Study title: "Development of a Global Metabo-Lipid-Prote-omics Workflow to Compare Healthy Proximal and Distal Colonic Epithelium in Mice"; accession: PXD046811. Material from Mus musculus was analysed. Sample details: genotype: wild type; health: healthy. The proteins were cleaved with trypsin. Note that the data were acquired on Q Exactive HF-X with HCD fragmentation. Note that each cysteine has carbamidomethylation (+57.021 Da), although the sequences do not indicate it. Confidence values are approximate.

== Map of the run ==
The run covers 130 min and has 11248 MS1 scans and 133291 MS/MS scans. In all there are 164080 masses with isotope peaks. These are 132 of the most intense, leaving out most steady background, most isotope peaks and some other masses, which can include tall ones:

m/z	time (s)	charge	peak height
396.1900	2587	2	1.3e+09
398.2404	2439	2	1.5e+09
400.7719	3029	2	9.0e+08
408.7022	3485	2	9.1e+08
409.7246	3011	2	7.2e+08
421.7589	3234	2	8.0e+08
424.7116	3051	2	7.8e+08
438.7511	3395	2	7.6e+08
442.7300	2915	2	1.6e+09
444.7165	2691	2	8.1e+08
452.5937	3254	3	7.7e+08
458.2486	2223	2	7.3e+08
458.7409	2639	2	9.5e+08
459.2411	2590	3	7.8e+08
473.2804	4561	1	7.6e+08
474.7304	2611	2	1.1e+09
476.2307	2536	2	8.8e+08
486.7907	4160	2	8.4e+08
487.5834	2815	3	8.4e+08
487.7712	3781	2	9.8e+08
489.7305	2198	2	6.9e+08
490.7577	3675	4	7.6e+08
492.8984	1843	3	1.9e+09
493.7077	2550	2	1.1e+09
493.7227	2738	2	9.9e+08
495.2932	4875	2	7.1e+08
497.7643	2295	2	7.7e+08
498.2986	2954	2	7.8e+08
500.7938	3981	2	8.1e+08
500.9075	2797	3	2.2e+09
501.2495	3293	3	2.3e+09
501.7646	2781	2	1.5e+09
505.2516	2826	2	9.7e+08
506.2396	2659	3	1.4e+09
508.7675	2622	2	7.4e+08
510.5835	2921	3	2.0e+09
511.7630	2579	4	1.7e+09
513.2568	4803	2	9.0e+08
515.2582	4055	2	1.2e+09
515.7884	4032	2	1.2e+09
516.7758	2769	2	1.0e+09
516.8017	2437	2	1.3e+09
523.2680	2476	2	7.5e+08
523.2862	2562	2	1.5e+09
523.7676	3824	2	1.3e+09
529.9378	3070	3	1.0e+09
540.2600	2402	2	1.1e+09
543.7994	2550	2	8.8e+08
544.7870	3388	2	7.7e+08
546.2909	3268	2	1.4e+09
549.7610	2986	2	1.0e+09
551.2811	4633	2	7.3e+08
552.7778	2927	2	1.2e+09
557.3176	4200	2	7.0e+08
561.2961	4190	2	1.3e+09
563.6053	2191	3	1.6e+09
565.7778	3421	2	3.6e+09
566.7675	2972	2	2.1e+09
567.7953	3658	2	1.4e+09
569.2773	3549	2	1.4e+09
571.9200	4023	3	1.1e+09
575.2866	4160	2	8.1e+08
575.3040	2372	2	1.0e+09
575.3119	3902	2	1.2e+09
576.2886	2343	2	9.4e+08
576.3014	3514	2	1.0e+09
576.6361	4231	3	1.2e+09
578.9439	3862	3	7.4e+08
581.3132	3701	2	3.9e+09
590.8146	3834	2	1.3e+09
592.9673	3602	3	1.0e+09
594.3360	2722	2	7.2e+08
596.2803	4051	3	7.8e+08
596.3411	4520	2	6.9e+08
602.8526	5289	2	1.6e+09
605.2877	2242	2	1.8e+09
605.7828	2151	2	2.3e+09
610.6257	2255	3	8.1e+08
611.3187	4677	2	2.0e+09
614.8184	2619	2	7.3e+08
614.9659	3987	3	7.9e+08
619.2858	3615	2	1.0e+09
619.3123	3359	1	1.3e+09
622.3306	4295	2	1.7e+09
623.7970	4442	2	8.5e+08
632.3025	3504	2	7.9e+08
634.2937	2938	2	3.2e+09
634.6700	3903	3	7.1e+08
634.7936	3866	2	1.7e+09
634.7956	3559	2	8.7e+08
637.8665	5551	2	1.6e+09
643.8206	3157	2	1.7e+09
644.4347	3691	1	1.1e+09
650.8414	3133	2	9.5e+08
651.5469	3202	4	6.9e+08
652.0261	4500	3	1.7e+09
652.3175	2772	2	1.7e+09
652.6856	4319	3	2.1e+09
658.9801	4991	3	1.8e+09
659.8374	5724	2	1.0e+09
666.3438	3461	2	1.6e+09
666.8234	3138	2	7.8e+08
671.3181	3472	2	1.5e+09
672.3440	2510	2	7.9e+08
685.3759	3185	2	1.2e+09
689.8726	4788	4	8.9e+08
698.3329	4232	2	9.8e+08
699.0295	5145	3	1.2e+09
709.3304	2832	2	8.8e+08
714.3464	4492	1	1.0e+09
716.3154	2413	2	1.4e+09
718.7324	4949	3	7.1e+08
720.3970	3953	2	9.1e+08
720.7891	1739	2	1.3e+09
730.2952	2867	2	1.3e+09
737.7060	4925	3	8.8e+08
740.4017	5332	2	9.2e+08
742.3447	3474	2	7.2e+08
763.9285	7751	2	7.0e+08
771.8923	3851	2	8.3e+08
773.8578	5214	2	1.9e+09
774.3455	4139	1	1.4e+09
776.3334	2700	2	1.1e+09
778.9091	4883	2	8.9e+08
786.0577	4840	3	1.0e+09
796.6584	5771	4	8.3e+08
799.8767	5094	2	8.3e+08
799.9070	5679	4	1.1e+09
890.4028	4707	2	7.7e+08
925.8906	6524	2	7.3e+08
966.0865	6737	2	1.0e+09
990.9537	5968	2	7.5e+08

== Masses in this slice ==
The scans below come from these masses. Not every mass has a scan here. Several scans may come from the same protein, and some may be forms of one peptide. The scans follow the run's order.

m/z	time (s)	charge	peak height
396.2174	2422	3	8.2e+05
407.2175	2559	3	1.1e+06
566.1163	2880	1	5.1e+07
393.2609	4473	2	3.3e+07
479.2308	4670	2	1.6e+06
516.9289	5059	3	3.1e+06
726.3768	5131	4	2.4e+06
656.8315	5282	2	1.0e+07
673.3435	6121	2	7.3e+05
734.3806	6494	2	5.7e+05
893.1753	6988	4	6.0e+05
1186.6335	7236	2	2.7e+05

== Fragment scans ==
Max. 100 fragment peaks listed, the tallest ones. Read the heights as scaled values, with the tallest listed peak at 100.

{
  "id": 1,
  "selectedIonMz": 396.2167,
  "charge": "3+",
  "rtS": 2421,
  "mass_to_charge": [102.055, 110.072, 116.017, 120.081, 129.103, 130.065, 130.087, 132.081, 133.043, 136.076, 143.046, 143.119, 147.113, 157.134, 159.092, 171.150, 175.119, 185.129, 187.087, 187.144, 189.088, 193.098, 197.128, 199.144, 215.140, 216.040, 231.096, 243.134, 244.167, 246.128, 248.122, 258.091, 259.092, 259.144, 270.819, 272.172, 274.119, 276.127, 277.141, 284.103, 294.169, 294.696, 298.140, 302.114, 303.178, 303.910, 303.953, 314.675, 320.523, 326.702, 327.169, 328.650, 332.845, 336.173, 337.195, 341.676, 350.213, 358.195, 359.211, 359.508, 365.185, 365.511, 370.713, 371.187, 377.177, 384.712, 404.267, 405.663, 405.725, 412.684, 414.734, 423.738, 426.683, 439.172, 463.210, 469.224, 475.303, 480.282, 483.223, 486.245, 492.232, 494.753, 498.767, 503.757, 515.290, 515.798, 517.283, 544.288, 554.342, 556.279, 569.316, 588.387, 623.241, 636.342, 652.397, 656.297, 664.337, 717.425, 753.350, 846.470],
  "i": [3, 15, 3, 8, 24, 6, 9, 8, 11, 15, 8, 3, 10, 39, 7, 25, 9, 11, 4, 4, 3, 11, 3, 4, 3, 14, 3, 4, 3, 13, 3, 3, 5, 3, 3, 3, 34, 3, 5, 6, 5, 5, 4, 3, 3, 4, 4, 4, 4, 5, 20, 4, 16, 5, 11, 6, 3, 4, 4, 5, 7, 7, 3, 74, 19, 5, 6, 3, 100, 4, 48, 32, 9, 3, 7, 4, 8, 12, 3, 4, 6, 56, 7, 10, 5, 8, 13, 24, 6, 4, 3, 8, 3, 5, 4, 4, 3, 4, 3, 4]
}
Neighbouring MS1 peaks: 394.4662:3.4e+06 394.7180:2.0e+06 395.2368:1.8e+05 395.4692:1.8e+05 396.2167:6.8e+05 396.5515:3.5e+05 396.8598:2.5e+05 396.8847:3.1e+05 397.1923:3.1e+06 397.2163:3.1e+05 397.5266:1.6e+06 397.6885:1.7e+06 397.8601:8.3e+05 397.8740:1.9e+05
Candidate peptides:
1. VVCLESARPR, 0.80
2. another sequence or form, 0.20
Source protein: LEM domain-containing protein 2 (Lemd2, Q6DVA0), if the peptide is right
Fragment assignments: imm. E 102.055; imm. C(cam) 133.043; a2 171.150; y1 175.119; b2 199.144; y2 272.172; y6^2 358.195; y7^2 414.734; y8-NH3^2 486.245; y8^2 494.753; y9^2 544.288; y5-NH3 569.316

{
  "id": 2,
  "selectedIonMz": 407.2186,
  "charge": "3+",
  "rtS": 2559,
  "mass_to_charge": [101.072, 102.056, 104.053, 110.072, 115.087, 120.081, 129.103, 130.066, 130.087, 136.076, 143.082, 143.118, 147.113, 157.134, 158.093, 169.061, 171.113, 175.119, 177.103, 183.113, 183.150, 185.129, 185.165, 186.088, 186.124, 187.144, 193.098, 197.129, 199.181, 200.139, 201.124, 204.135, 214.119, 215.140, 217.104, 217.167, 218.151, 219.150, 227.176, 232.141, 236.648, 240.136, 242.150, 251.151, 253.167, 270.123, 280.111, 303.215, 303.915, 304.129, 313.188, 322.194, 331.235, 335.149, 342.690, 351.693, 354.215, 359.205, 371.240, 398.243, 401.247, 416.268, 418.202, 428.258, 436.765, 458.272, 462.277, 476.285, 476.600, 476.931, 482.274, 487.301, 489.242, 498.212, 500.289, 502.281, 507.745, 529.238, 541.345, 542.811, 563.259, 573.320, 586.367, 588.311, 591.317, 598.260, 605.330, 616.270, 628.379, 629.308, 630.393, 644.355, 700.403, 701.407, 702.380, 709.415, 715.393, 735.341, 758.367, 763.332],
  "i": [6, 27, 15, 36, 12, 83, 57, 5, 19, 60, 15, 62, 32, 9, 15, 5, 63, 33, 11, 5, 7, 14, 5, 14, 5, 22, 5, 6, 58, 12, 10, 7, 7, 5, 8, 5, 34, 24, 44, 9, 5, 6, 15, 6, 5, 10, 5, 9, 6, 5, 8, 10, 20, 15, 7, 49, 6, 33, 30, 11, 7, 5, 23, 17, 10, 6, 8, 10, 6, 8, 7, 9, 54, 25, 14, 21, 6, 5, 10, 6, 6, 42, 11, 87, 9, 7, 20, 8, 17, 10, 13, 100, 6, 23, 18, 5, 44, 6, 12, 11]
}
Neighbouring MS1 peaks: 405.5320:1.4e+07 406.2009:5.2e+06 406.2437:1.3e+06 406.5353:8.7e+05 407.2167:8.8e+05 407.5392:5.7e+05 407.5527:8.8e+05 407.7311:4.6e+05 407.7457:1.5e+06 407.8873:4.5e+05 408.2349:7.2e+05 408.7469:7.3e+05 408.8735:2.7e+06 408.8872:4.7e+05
Candidate peptides:
1. LRETEEMLAK, 0.90
Source protein: Charged multivesicular body protein 4c (Chmp4c, Q9D7F7)
Fragment assignments: imm. E 102.056; imm. M 104.053; y1-H2O 129.103; y1-NH3 130.087; y1 147.113; y2-H2O 200.139; y2-NH3 201.124; y2 218.151; b2-NH3 253.167; y3 331.235; a3 371.240; y4 462.277; b4-H2O 482.274; b4 500.289; y5 591.317; b6 758.367

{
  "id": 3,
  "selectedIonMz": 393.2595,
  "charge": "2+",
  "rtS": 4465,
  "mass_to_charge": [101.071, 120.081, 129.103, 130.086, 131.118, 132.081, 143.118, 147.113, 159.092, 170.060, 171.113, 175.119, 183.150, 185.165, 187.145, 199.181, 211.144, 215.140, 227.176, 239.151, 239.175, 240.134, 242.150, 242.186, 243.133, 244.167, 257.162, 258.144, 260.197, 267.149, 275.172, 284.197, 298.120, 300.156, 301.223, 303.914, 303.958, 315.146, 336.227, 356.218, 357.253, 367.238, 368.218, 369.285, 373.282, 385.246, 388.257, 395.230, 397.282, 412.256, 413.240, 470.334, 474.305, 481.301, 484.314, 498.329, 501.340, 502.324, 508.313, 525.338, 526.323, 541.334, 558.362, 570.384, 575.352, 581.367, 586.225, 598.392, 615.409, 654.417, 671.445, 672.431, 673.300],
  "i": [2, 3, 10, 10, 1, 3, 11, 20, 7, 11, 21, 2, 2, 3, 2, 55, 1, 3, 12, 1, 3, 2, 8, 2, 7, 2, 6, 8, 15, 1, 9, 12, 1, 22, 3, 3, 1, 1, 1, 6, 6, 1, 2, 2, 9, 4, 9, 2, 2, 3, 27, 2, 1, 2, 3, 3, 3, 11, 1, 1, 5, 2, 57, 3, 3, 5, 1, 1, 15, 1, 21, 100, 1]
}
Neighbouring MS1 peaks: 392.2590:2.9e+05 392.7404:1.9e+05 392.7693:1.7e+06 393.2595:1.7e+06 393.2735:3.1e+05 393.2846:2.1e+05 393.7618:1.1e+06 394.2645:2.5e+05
Candidate peptides:
1. IGIEIIK, 0.95
Source protein: 60 kDa heat shock protein, mitochondrial (Hspd1, P63038)
Fragment assignments: y1-H2O 129.103; y1-NH3 130.086; a2 143.118; y1 147.113; b2 171.113; int. IE-CO 215.140; y2-H2O 242.186; int. IE 243.133; y2 260.197; b3 284.197; int. GIE 300.156; int. IEI 356.218; y3 373.282; a4 385.246; b4-H2O 395.230; b4 413.240; y4-H2O 484.314; a5 498.329; y4 502.324; b5-H2O 508.313; b5 526.323; y5 615.409; y6-H2O 654.417; y6 672.431
Probable second peptide in the scan: LLGLLQK (2+), giving b2 227.176; y2 275.172; y3 388.257; b4 397.282; y4 501.340; y5 558.362; y6 671.445

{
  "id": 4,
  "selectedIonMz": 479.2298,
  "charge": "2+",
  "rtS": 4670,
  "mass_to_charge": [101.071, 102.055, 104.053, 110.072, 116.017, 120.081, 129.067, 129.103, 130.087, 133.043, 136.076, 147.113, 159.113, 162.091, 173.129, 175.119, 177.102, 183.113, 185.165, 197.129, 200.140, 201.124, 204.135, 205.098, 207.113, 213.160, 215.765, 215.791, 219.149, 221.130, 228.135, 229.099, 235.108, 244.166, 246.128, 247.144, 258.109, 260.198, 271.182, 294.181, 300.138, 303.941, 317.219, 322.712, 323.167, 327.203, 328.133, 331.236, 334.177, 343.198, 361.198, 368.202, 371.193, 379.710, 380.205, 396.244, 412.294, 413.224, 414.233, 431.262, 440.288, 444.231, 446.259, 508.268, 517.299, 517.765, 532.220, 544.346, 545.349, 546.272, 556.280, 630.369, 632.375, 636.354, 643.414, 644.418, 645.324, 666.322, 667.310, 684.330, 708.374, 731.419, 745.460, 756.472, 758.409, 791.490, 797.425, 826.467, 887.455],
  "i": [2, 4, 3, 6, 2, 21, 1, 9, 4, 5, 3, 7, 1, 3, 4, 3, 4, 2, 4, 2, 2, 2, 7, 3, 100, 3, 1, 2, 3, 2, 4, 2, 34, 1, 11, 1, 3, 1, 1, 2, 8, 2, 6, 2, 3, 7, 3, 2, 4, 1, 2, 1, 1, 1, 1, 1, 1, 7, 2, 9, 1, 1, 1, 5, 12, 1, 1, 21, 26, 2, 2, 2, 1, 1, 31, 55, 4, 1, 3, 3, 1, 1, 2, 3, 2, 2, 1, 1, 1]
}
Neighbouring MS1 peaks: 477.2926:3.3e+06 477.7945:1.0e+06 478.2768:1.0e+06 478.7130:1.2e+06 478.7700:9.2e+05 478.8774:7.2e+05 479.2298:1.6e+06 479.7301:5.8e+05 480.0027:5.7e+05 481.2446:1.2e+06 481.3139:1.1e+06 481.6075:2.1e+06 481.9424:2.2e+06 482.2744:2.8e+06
Candidate peptides:
1. CIQDFFK, 0.90
Source protein: Translation initiation factor eIF2 assembly protein (Cdc123, Q8CII2)
Fragment assignments: imm. Q 101.071; imm. F 120.081; y1-H2O 129.103; y1-NH3 130.087; a1 133.043; y1 147.113; a2 246.128; y2 294.181; y4 556.280; y5-H2O 666.322; y5-NH3 667.310; y5 684.330; y6 797.425
Probable second peptide in the scan: CKENCEGFELHFWR (4+), giving y1 175.119; y2 361.198; y3 508.268; b4 532.220; y4 645.324; y5 758.409; y6 887.455

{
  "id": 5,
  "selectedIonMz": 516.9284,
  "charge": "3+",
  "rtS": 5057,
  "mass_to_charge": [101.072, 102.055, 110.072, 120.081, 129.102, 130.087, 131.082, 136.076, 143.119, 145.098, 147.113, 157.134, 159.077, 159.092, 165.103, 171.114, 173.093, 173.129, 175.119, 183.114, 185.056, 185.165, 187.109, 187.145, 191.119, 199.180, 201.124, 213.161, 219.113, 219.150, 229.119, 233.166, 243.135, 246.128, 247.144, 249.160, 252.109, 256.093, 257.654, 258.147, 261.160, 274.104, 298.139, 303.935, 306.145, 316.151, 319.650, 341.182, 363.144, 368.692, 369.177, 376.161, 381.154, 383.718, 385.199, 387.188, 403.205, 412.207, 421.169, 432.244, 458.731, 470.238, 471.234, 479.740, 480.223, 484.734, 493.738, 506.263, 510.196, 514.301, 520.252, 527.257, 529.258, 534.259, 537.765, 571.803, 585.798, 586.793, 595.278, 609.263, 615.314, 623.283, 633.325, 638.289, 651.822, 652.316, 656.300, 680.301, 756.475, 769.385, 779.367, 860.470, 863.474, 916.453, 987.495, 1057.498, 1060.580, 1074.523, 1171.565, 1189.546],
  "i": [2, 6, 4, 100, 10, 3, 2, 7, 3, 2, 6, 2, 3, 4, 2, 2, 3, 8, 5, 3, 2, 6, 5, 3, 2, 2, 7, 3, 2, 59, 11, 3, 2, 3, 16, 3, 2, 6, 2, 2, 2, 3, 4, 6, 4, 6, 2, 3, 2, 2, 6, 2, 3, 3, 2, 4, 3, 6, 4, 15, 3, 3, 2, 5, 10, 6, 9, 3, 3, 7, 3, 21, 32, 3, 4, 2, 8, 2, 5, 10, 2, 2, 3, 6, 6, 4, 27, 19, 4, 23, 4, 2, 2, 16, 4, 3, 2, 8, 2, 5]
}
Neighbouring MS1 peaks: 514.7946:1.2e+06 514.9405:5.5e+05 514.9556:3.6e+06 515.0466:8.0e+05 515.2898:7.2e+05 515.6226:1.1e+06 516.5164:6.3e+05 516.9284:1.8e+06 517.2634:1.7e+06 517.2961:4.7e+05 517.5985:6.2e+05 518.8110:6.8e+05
Candidate peptides:
1. FVLDSAFLEGGHEK, 0.99
Source protein: Prolyl-tRNA synthetase associated domain-containing protein 1 (Prorsd1, Q9D820)
Fragment assignments: imm. E 102.055; imm. H 110.072; imm. F 120.081; y1-H2O 129.102; y1-NH3 130.087; int. SA-CO 131.082; y1 147.113; int. SA 159.077; int. VL-CO 185.165; int. AF-CO 191.119; int. LD-CO 201.124; int. VL 213.161; int. AF 219.113; a2 219.150; int. LD 229.119; int. FL-CO 233.166; int. LE 243.135; b2 247.144; int. GGH 252.109; int. DSA-H2O 256.093; y2-H2O 258.147; int. FL 261.160; int. DSA 274.104; int. LDS-H2O 298.139; int. SAF 306.145; int. LDS 316.151; y6-H2O^2 319.650; int. EGGH 381.154; y7^2 385.199; int. LDSA 387.188; int. DSAF 421.169; y8^2 458.731; y4 470.238; y5 527.257; y10^2 537.765; y11^2 595.278; b6-H2O 615.314; b6 633.325; y6-H2O 638.289; y12^2 651.822; y6 656.300; y7 769.385; y8 916.453; y9 987.495; y10-NH3 1057.498; y10 1074.523; y11 1189.546

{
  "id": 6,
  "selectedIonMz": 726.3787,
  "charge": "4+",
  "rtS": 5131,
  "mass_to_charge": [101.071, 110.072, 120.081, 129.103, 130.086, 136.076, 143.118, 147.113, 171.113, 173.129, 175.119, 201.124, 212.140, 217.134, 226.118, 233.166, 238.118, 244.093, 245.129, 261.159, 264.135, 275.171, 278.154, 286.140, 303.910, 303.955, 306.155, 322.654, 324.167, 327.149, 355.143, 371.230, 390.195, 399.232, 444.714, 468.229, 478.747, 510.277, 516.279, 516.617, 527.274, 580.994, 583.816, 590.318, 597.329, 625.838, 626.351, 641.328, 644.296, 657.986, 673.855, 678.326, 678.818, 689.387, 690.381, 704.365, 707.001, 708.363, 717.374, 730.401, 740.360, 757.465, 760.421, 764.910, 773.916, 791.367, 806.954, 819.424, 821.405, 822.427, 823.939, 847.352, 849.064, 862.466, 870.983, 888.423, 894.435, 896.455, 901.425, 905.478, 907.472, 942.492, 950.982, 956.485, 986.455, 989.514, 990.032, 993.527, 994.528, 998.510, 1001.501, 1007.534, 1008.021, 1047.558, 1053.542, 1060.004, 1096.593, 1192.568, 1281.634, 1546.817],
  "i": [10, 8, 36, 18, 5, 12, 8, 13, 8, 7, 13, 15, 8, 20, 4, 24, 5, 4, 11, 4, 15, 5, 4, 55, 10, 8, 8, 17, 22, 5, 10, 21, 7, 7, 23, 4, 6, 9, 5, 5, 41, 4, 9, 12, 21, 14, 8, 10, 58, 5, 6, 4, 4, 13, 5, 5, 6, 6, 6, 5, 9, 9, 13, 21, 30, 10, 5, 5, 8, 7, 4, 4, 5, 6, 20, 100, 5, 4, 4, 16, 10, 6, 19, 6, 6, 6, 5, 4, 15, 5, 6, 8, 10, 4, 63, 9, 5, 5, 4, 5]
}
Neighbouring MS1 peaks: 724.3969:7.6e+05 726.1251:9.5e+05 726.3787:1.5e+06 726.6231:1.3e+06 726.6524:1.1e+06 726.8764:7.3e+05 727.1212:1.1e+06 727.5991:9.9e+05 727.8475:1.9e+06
Candidate peptides:
1. SVHPSLSADKPQVLSPPCLPFPQEDR isolated at M+1, 0.90
Source protein: Sorbin and SH3 domain containing 1 (Sorbs1, A0A668KLG2)
Fragment assignments: imm. Q 101.071; imm. H 110.072; imm. F 120.081; y1 175.119; b3-H2O 306.155; y5^2 322.654; b3 324.167; int. PPC 355.143; y7^2 444.714; int. PPCL 468.229; b15^3 516.279; b15^3 iso1 516.617; y5 644.296; b13^2 673.855; y11^2 678.326; b20^3 704.365; b7 708.363; b14^2 730.401; b15-H2O^2 764.910; b15^2 773.916; y6 791.367; b16^2 822.427; b17-NH3^2 862.466; b17^2 870.983; y7 888.423; b9 894.435; b18^2 950.982; b19-H2O^2 998.510; y8 1001.501; b19^2 1007.534; b15 1546.817

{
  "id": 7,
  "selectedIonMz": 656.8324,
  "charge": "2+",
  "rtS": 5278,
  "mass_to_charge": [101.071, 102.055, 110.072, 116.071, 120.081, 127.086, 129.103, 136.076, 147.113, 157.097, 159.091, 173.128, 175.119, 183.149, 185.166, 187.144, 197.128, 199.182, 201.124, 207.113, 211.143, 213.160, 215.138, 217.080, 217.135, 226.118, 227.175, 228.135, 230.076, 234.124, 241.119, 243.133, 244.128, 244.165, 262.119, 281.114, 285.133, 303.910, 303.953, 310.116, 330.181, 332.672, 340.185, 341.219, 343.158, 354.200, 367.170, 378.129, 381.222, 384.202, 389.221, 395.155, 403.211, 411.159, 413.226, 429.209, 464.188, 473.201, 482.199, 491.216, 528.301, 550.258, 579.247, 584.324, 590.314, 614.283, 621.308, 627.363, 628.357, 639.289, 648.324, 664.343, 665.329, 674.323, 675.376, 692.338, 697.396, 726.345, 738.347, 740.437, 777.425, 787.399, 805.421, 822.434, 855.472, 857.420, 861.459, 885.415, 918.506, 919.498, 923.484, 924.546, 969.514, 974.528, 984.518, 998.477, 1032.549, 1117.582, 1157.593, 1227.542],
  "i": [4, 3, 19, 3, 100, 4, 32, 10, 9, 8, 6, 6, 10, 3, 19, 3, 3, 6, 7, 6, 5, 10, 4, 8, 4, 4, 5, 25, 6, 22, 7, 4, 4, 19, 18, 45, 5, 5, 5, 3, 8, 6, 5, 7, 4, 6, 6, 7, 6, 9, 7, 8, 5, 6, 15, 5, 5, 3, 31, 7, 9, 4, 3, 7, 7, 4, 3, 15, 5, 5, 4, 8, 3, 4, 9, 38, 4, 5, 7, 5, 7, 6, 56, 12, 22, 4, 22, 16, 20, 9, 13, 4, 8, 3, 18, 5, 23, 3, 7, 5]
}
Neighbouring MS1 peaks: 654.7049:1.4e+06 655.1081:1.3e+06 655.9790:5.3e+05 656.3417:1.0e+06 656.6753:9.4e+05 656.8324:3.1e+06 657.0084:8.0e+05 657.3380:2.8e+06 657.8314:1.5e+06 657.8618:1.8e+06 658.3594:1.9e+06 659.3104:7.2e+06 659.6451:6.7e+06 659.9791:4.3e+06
Candidate peptides:
1. ATGHDPIILNFD, 0.99
Source protein: Prolyl-tRNA synthetase associated domain-containing protein 1 (Prorsd1, Q9D820)
Fragment assignments: imm. H 110.072; imm. F 120.081; y2 281.114; int. GHD 310.116; int. ILN 341.219; b4 367.170; y3-NH3 378.129; y3 395.155; b8^2 403.211; b5-H2O 464.188; b5 482.199; y4-NH3 491.216; b6 579.247; b11^2 590.314; y11^2 621.308; precursor-NH3^2 648.324; a7 664.343; b7-H2O 674.323; b7 692.338; a8 777.425; b8-H2O 787.399; b8 805.421; b9 918.506; b10 1032.549
Probable second peptide in the scan: VLEGHSDFINDLVFHPK (3+), giving y1 147.113; b2 213.160; y2 244.165; y3 381.222; y5 627.363; b7 738.347; y7 855.472; b8 885.415; y8 969.514

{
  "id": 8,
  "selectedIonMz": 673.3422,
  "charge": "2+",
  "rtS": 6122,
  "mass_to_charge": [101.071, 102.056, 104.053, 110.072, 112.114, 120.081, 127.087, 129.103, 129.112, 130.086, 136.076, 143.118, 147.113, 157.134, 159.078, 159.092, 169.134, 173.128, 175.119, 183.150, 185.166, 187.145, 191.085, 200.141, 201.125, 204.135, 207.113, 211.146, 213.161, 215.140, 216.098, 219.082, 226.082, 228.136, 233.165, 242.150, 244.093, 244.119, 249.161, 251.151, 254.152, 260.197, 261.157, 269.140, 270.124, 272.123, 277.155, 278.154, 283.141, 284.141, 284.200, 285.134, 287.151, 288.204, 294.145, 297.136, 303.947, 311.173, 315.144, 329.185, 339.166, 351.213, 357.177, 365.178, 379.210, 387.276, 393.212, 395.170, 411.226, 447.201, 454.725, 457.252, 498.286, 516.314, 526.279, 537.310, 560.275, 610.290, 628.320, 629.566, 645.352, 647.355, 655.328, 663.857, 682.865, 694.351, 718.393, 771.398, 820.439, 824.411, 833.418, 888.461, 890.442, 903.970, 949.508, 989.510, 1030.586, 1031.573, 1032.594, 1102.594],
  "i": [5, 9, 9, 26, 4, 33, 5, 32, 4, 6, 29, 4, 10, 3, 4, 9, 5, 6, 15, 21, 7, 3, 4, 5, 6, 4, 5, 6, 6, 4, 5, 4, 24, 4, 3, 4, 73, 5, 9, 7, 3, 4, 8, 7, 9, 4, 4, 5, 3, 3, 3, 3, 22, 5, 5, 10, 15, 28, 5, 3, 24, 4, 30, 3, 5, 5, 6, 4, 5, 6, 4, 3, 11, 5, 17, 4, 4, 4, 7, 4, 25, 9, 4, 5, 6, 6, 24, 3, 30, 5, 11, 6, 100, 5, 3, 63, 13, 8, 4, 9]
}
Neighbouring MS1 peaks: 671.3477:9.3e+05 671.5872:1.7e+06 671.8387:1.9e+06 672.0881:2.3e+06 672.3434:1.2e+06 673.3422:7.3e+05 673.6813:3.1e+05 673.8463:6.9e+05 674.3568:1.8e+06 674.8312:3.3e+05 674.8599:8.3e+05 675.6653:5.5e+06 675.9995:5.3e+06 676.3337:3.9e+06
Candidate peptides:
1. ENIVGDAMEVLR, 0.99
Source protein: Probable E3 ubiquitin-protein ligase HERC4 (Herc4, Q6PAV2)
Fragment assignments: a1 102.056; imm. M 104.053; y1 175.119; a2 216.098; b2-H2O 226.082; b2 244.093; int. VGD 272.123; y2 288.204; a3 329.185; b3-H2O 339.166; b3 357.177; y3 387.276; y4 516.314; b6-H2O 610.290; y5 647.355; y6 718.393; y7 833.418; y8 890.442; y9 989.510; y10 1102.594

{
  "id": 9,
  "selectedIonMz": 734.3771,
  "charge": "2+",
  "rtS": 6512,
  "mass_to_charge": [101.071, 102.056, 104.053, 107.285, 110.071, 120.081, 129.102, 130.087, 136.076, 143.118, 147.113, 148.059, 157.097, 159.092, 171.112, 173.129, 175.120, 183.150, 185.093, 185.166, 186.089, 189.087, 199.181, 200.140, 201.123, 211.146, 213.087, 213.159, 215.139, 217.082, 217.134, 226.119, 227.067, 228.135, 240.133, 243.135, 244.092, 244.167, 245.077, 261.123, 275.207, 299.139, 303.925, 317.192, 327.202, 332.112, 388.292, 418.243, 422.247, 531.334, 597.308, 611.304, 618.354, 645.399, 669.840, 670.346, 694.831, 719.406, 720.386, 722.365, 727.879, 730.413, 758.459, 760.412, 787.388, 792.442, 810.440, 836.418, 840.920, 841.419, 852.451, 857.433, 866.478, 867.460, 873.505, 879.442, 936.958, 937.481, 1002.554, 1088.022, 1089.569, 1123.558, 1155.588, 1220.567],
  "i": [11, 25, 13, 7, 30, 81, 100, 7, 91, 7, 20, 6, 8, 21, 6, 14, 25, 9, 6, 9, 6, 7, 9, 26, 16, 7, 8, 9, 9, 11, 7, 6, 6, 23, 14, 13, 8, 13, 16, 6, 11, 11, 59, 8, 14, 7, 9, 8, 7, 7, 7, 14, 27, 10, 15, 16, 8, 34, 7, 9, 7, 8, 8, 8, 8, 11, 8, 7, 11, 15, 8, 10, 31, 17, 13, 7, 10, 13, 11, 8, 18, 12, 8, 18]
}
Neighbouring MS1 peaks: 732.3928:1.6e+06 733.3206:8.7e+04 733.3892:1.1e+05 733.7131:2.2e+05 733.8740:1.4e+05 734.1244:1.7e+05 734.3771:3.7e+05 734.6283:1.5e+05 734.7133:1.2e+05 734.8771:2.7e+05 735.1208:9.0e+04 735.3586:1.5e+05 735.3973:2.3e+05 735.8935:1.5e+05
Candidate peptides: unidentified

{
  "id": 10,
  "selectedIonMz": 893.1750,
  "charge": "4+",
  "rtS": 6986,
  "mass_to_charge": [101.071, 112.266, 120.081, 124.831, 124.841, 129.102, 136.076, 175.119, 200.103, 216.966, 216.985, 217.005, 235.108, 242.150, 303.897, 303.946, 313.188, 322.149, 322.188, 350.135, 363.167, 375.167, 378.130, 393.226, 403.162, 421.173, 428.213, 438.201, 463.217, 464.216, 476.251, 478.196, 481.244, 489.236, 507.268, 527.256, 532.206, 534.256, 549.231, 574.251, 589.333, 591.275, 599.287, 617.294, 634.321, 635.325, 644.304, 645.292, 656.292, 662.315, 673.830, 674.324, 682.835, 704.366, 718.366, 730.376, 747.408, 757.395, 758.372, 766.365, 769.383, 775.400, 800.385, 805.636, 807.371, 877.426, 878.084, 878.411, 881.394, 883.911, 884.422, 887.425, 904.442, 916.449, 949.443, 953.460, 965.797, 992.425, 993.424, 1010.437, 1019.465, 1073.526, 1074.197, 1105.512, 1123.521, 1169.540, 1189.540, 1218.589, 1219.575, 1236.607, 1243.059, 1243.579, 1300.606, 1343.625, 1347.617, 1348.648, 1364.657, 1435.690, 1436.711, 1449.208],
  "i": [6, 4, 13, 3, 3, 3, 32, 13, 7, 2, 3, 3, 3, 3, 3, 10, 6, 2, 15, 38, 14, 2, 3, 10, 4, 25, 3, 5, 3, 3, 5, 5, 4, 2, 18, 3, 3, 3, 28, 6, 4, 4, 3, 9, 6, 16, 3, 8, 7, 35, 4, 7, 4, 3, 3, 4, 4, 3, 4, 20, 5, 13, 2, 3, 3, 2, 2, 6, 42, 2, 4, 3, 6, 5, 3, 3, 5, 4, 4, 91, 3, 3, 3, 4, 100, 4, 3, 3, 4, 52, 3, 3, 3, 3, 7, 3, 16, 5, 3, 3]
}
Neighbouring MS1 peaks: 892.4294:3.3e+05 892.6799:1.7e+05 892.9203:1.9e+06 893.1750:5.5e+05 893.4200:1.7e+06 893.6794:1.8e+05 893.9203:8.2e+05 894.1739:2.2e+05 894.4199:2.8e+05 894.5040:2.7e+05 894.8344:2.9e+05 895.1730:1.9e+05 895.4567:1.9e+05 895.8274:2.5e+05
Candidate peptides:
1. VGQGCATPLSLFCDDGDVKFVLDSAFLEGGHEK isolated at M+1, 0.90
Source protein: Prolyl-tRNA synthetase associated domain-containing protein 1 (Prorsd1, Q9D820)
Fragment assignments: imm. Q 101.071; imm. F 120.081; a2 129.102; y5 527.256; y6 656.292; y14-NH3^2 766.365; y7 769.383; b9 884.422; y8 916.449; b10-H2O 953.460; y26^3 965.797; y21^2 1169.540; y11 1189.540; y22^2 1243.059

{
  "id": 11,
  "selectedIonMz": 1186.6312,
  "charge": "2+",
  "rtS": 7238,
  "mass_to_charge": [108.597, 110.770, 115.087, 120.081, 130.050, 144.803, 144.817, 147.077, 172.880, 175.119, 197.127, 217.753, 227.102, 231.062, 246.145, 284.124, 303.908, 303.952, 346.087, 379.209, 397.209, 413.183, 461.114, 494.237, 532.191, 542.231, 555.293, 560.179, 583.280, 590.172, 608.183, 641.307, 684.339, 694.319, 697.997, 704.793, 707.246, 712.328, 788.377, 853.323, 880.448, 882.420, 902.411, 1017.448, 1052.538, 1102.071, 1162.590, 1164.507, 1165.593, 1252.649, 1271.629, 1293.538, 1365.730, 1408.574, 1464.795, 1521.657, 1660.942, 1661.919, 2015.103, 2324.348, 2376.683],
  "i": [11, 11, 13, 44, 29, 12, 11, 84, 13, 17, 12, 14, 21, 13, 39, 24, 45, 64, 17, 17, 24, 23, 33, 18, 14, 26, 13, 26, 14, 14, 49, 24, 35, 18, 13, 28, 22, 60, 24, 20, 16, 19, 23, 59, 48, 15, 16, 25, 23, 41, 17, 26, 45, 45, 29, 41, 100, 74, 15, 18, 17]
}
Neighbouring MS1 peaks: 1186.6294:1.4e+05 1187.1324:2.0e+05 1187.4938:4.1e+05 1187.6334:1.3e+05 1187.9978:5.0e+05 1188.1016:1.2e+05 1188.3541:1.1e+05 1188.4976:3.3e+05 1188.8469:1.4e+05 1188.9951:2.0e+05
Candidate peptides:
1. LGPEWEPVVLSLGLSQTDIYR, 0.90
Source protein: Death domain-containing protein CRADD (Cradd, O88843)
Fragment assignments: y1 175.119; int. GPE 284.124; b4 397.209; int. PEW 413.183; a5 555.293; b5 583.280; b6-H2O 694.319; b6 712.328; y7 882.420; y9 1052.538; y11 1252.649; y12 1365.730; y13 1464.795; y15 1660.942

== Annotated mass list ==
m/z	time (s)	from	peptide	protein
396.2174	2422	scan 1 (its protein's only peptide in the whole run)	VVCLESARPR (uncertain)	Lemd2, if the peptide is right (rests on one peptide)
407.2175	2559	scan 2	LRETEEMLAK	Chmp4c
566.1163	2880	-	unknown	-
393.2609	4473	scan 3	IGIEIIK	Hspd1
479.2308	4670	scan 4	CIQDFFK	Cdc123
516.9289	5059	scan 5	FVLDSAFLEGGHEK	Prorsd1
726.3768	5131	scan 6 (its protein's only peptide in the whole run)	SVHPSLSADKPQVLSPPCLPFPQEDR isolated at M+1	Sorbs1 (rests on one peptide)
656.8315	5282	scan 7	ATGHDPIILNFD	Prorsd1
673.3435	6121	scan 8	ENIVGDAMEVLR	Herc4
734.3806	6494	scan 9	unknown	-
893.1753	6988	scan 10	VGQGCATPLSLFCDDGDVKFVLDSAFLEGGHEK isolated at M+1	Prorsd1
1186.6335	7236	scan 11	LGPEWEPVVLSLGLSQTDIYR	Cradd

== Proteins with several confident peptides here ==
- Scans 5, 7 and 10: 3 peptides of Prolyl-tRNA synthetase associated domain-containing protein 1 (Prorsd1, Q9D820). These scans cover residues 101-133 and 158-169 of its 169 residues.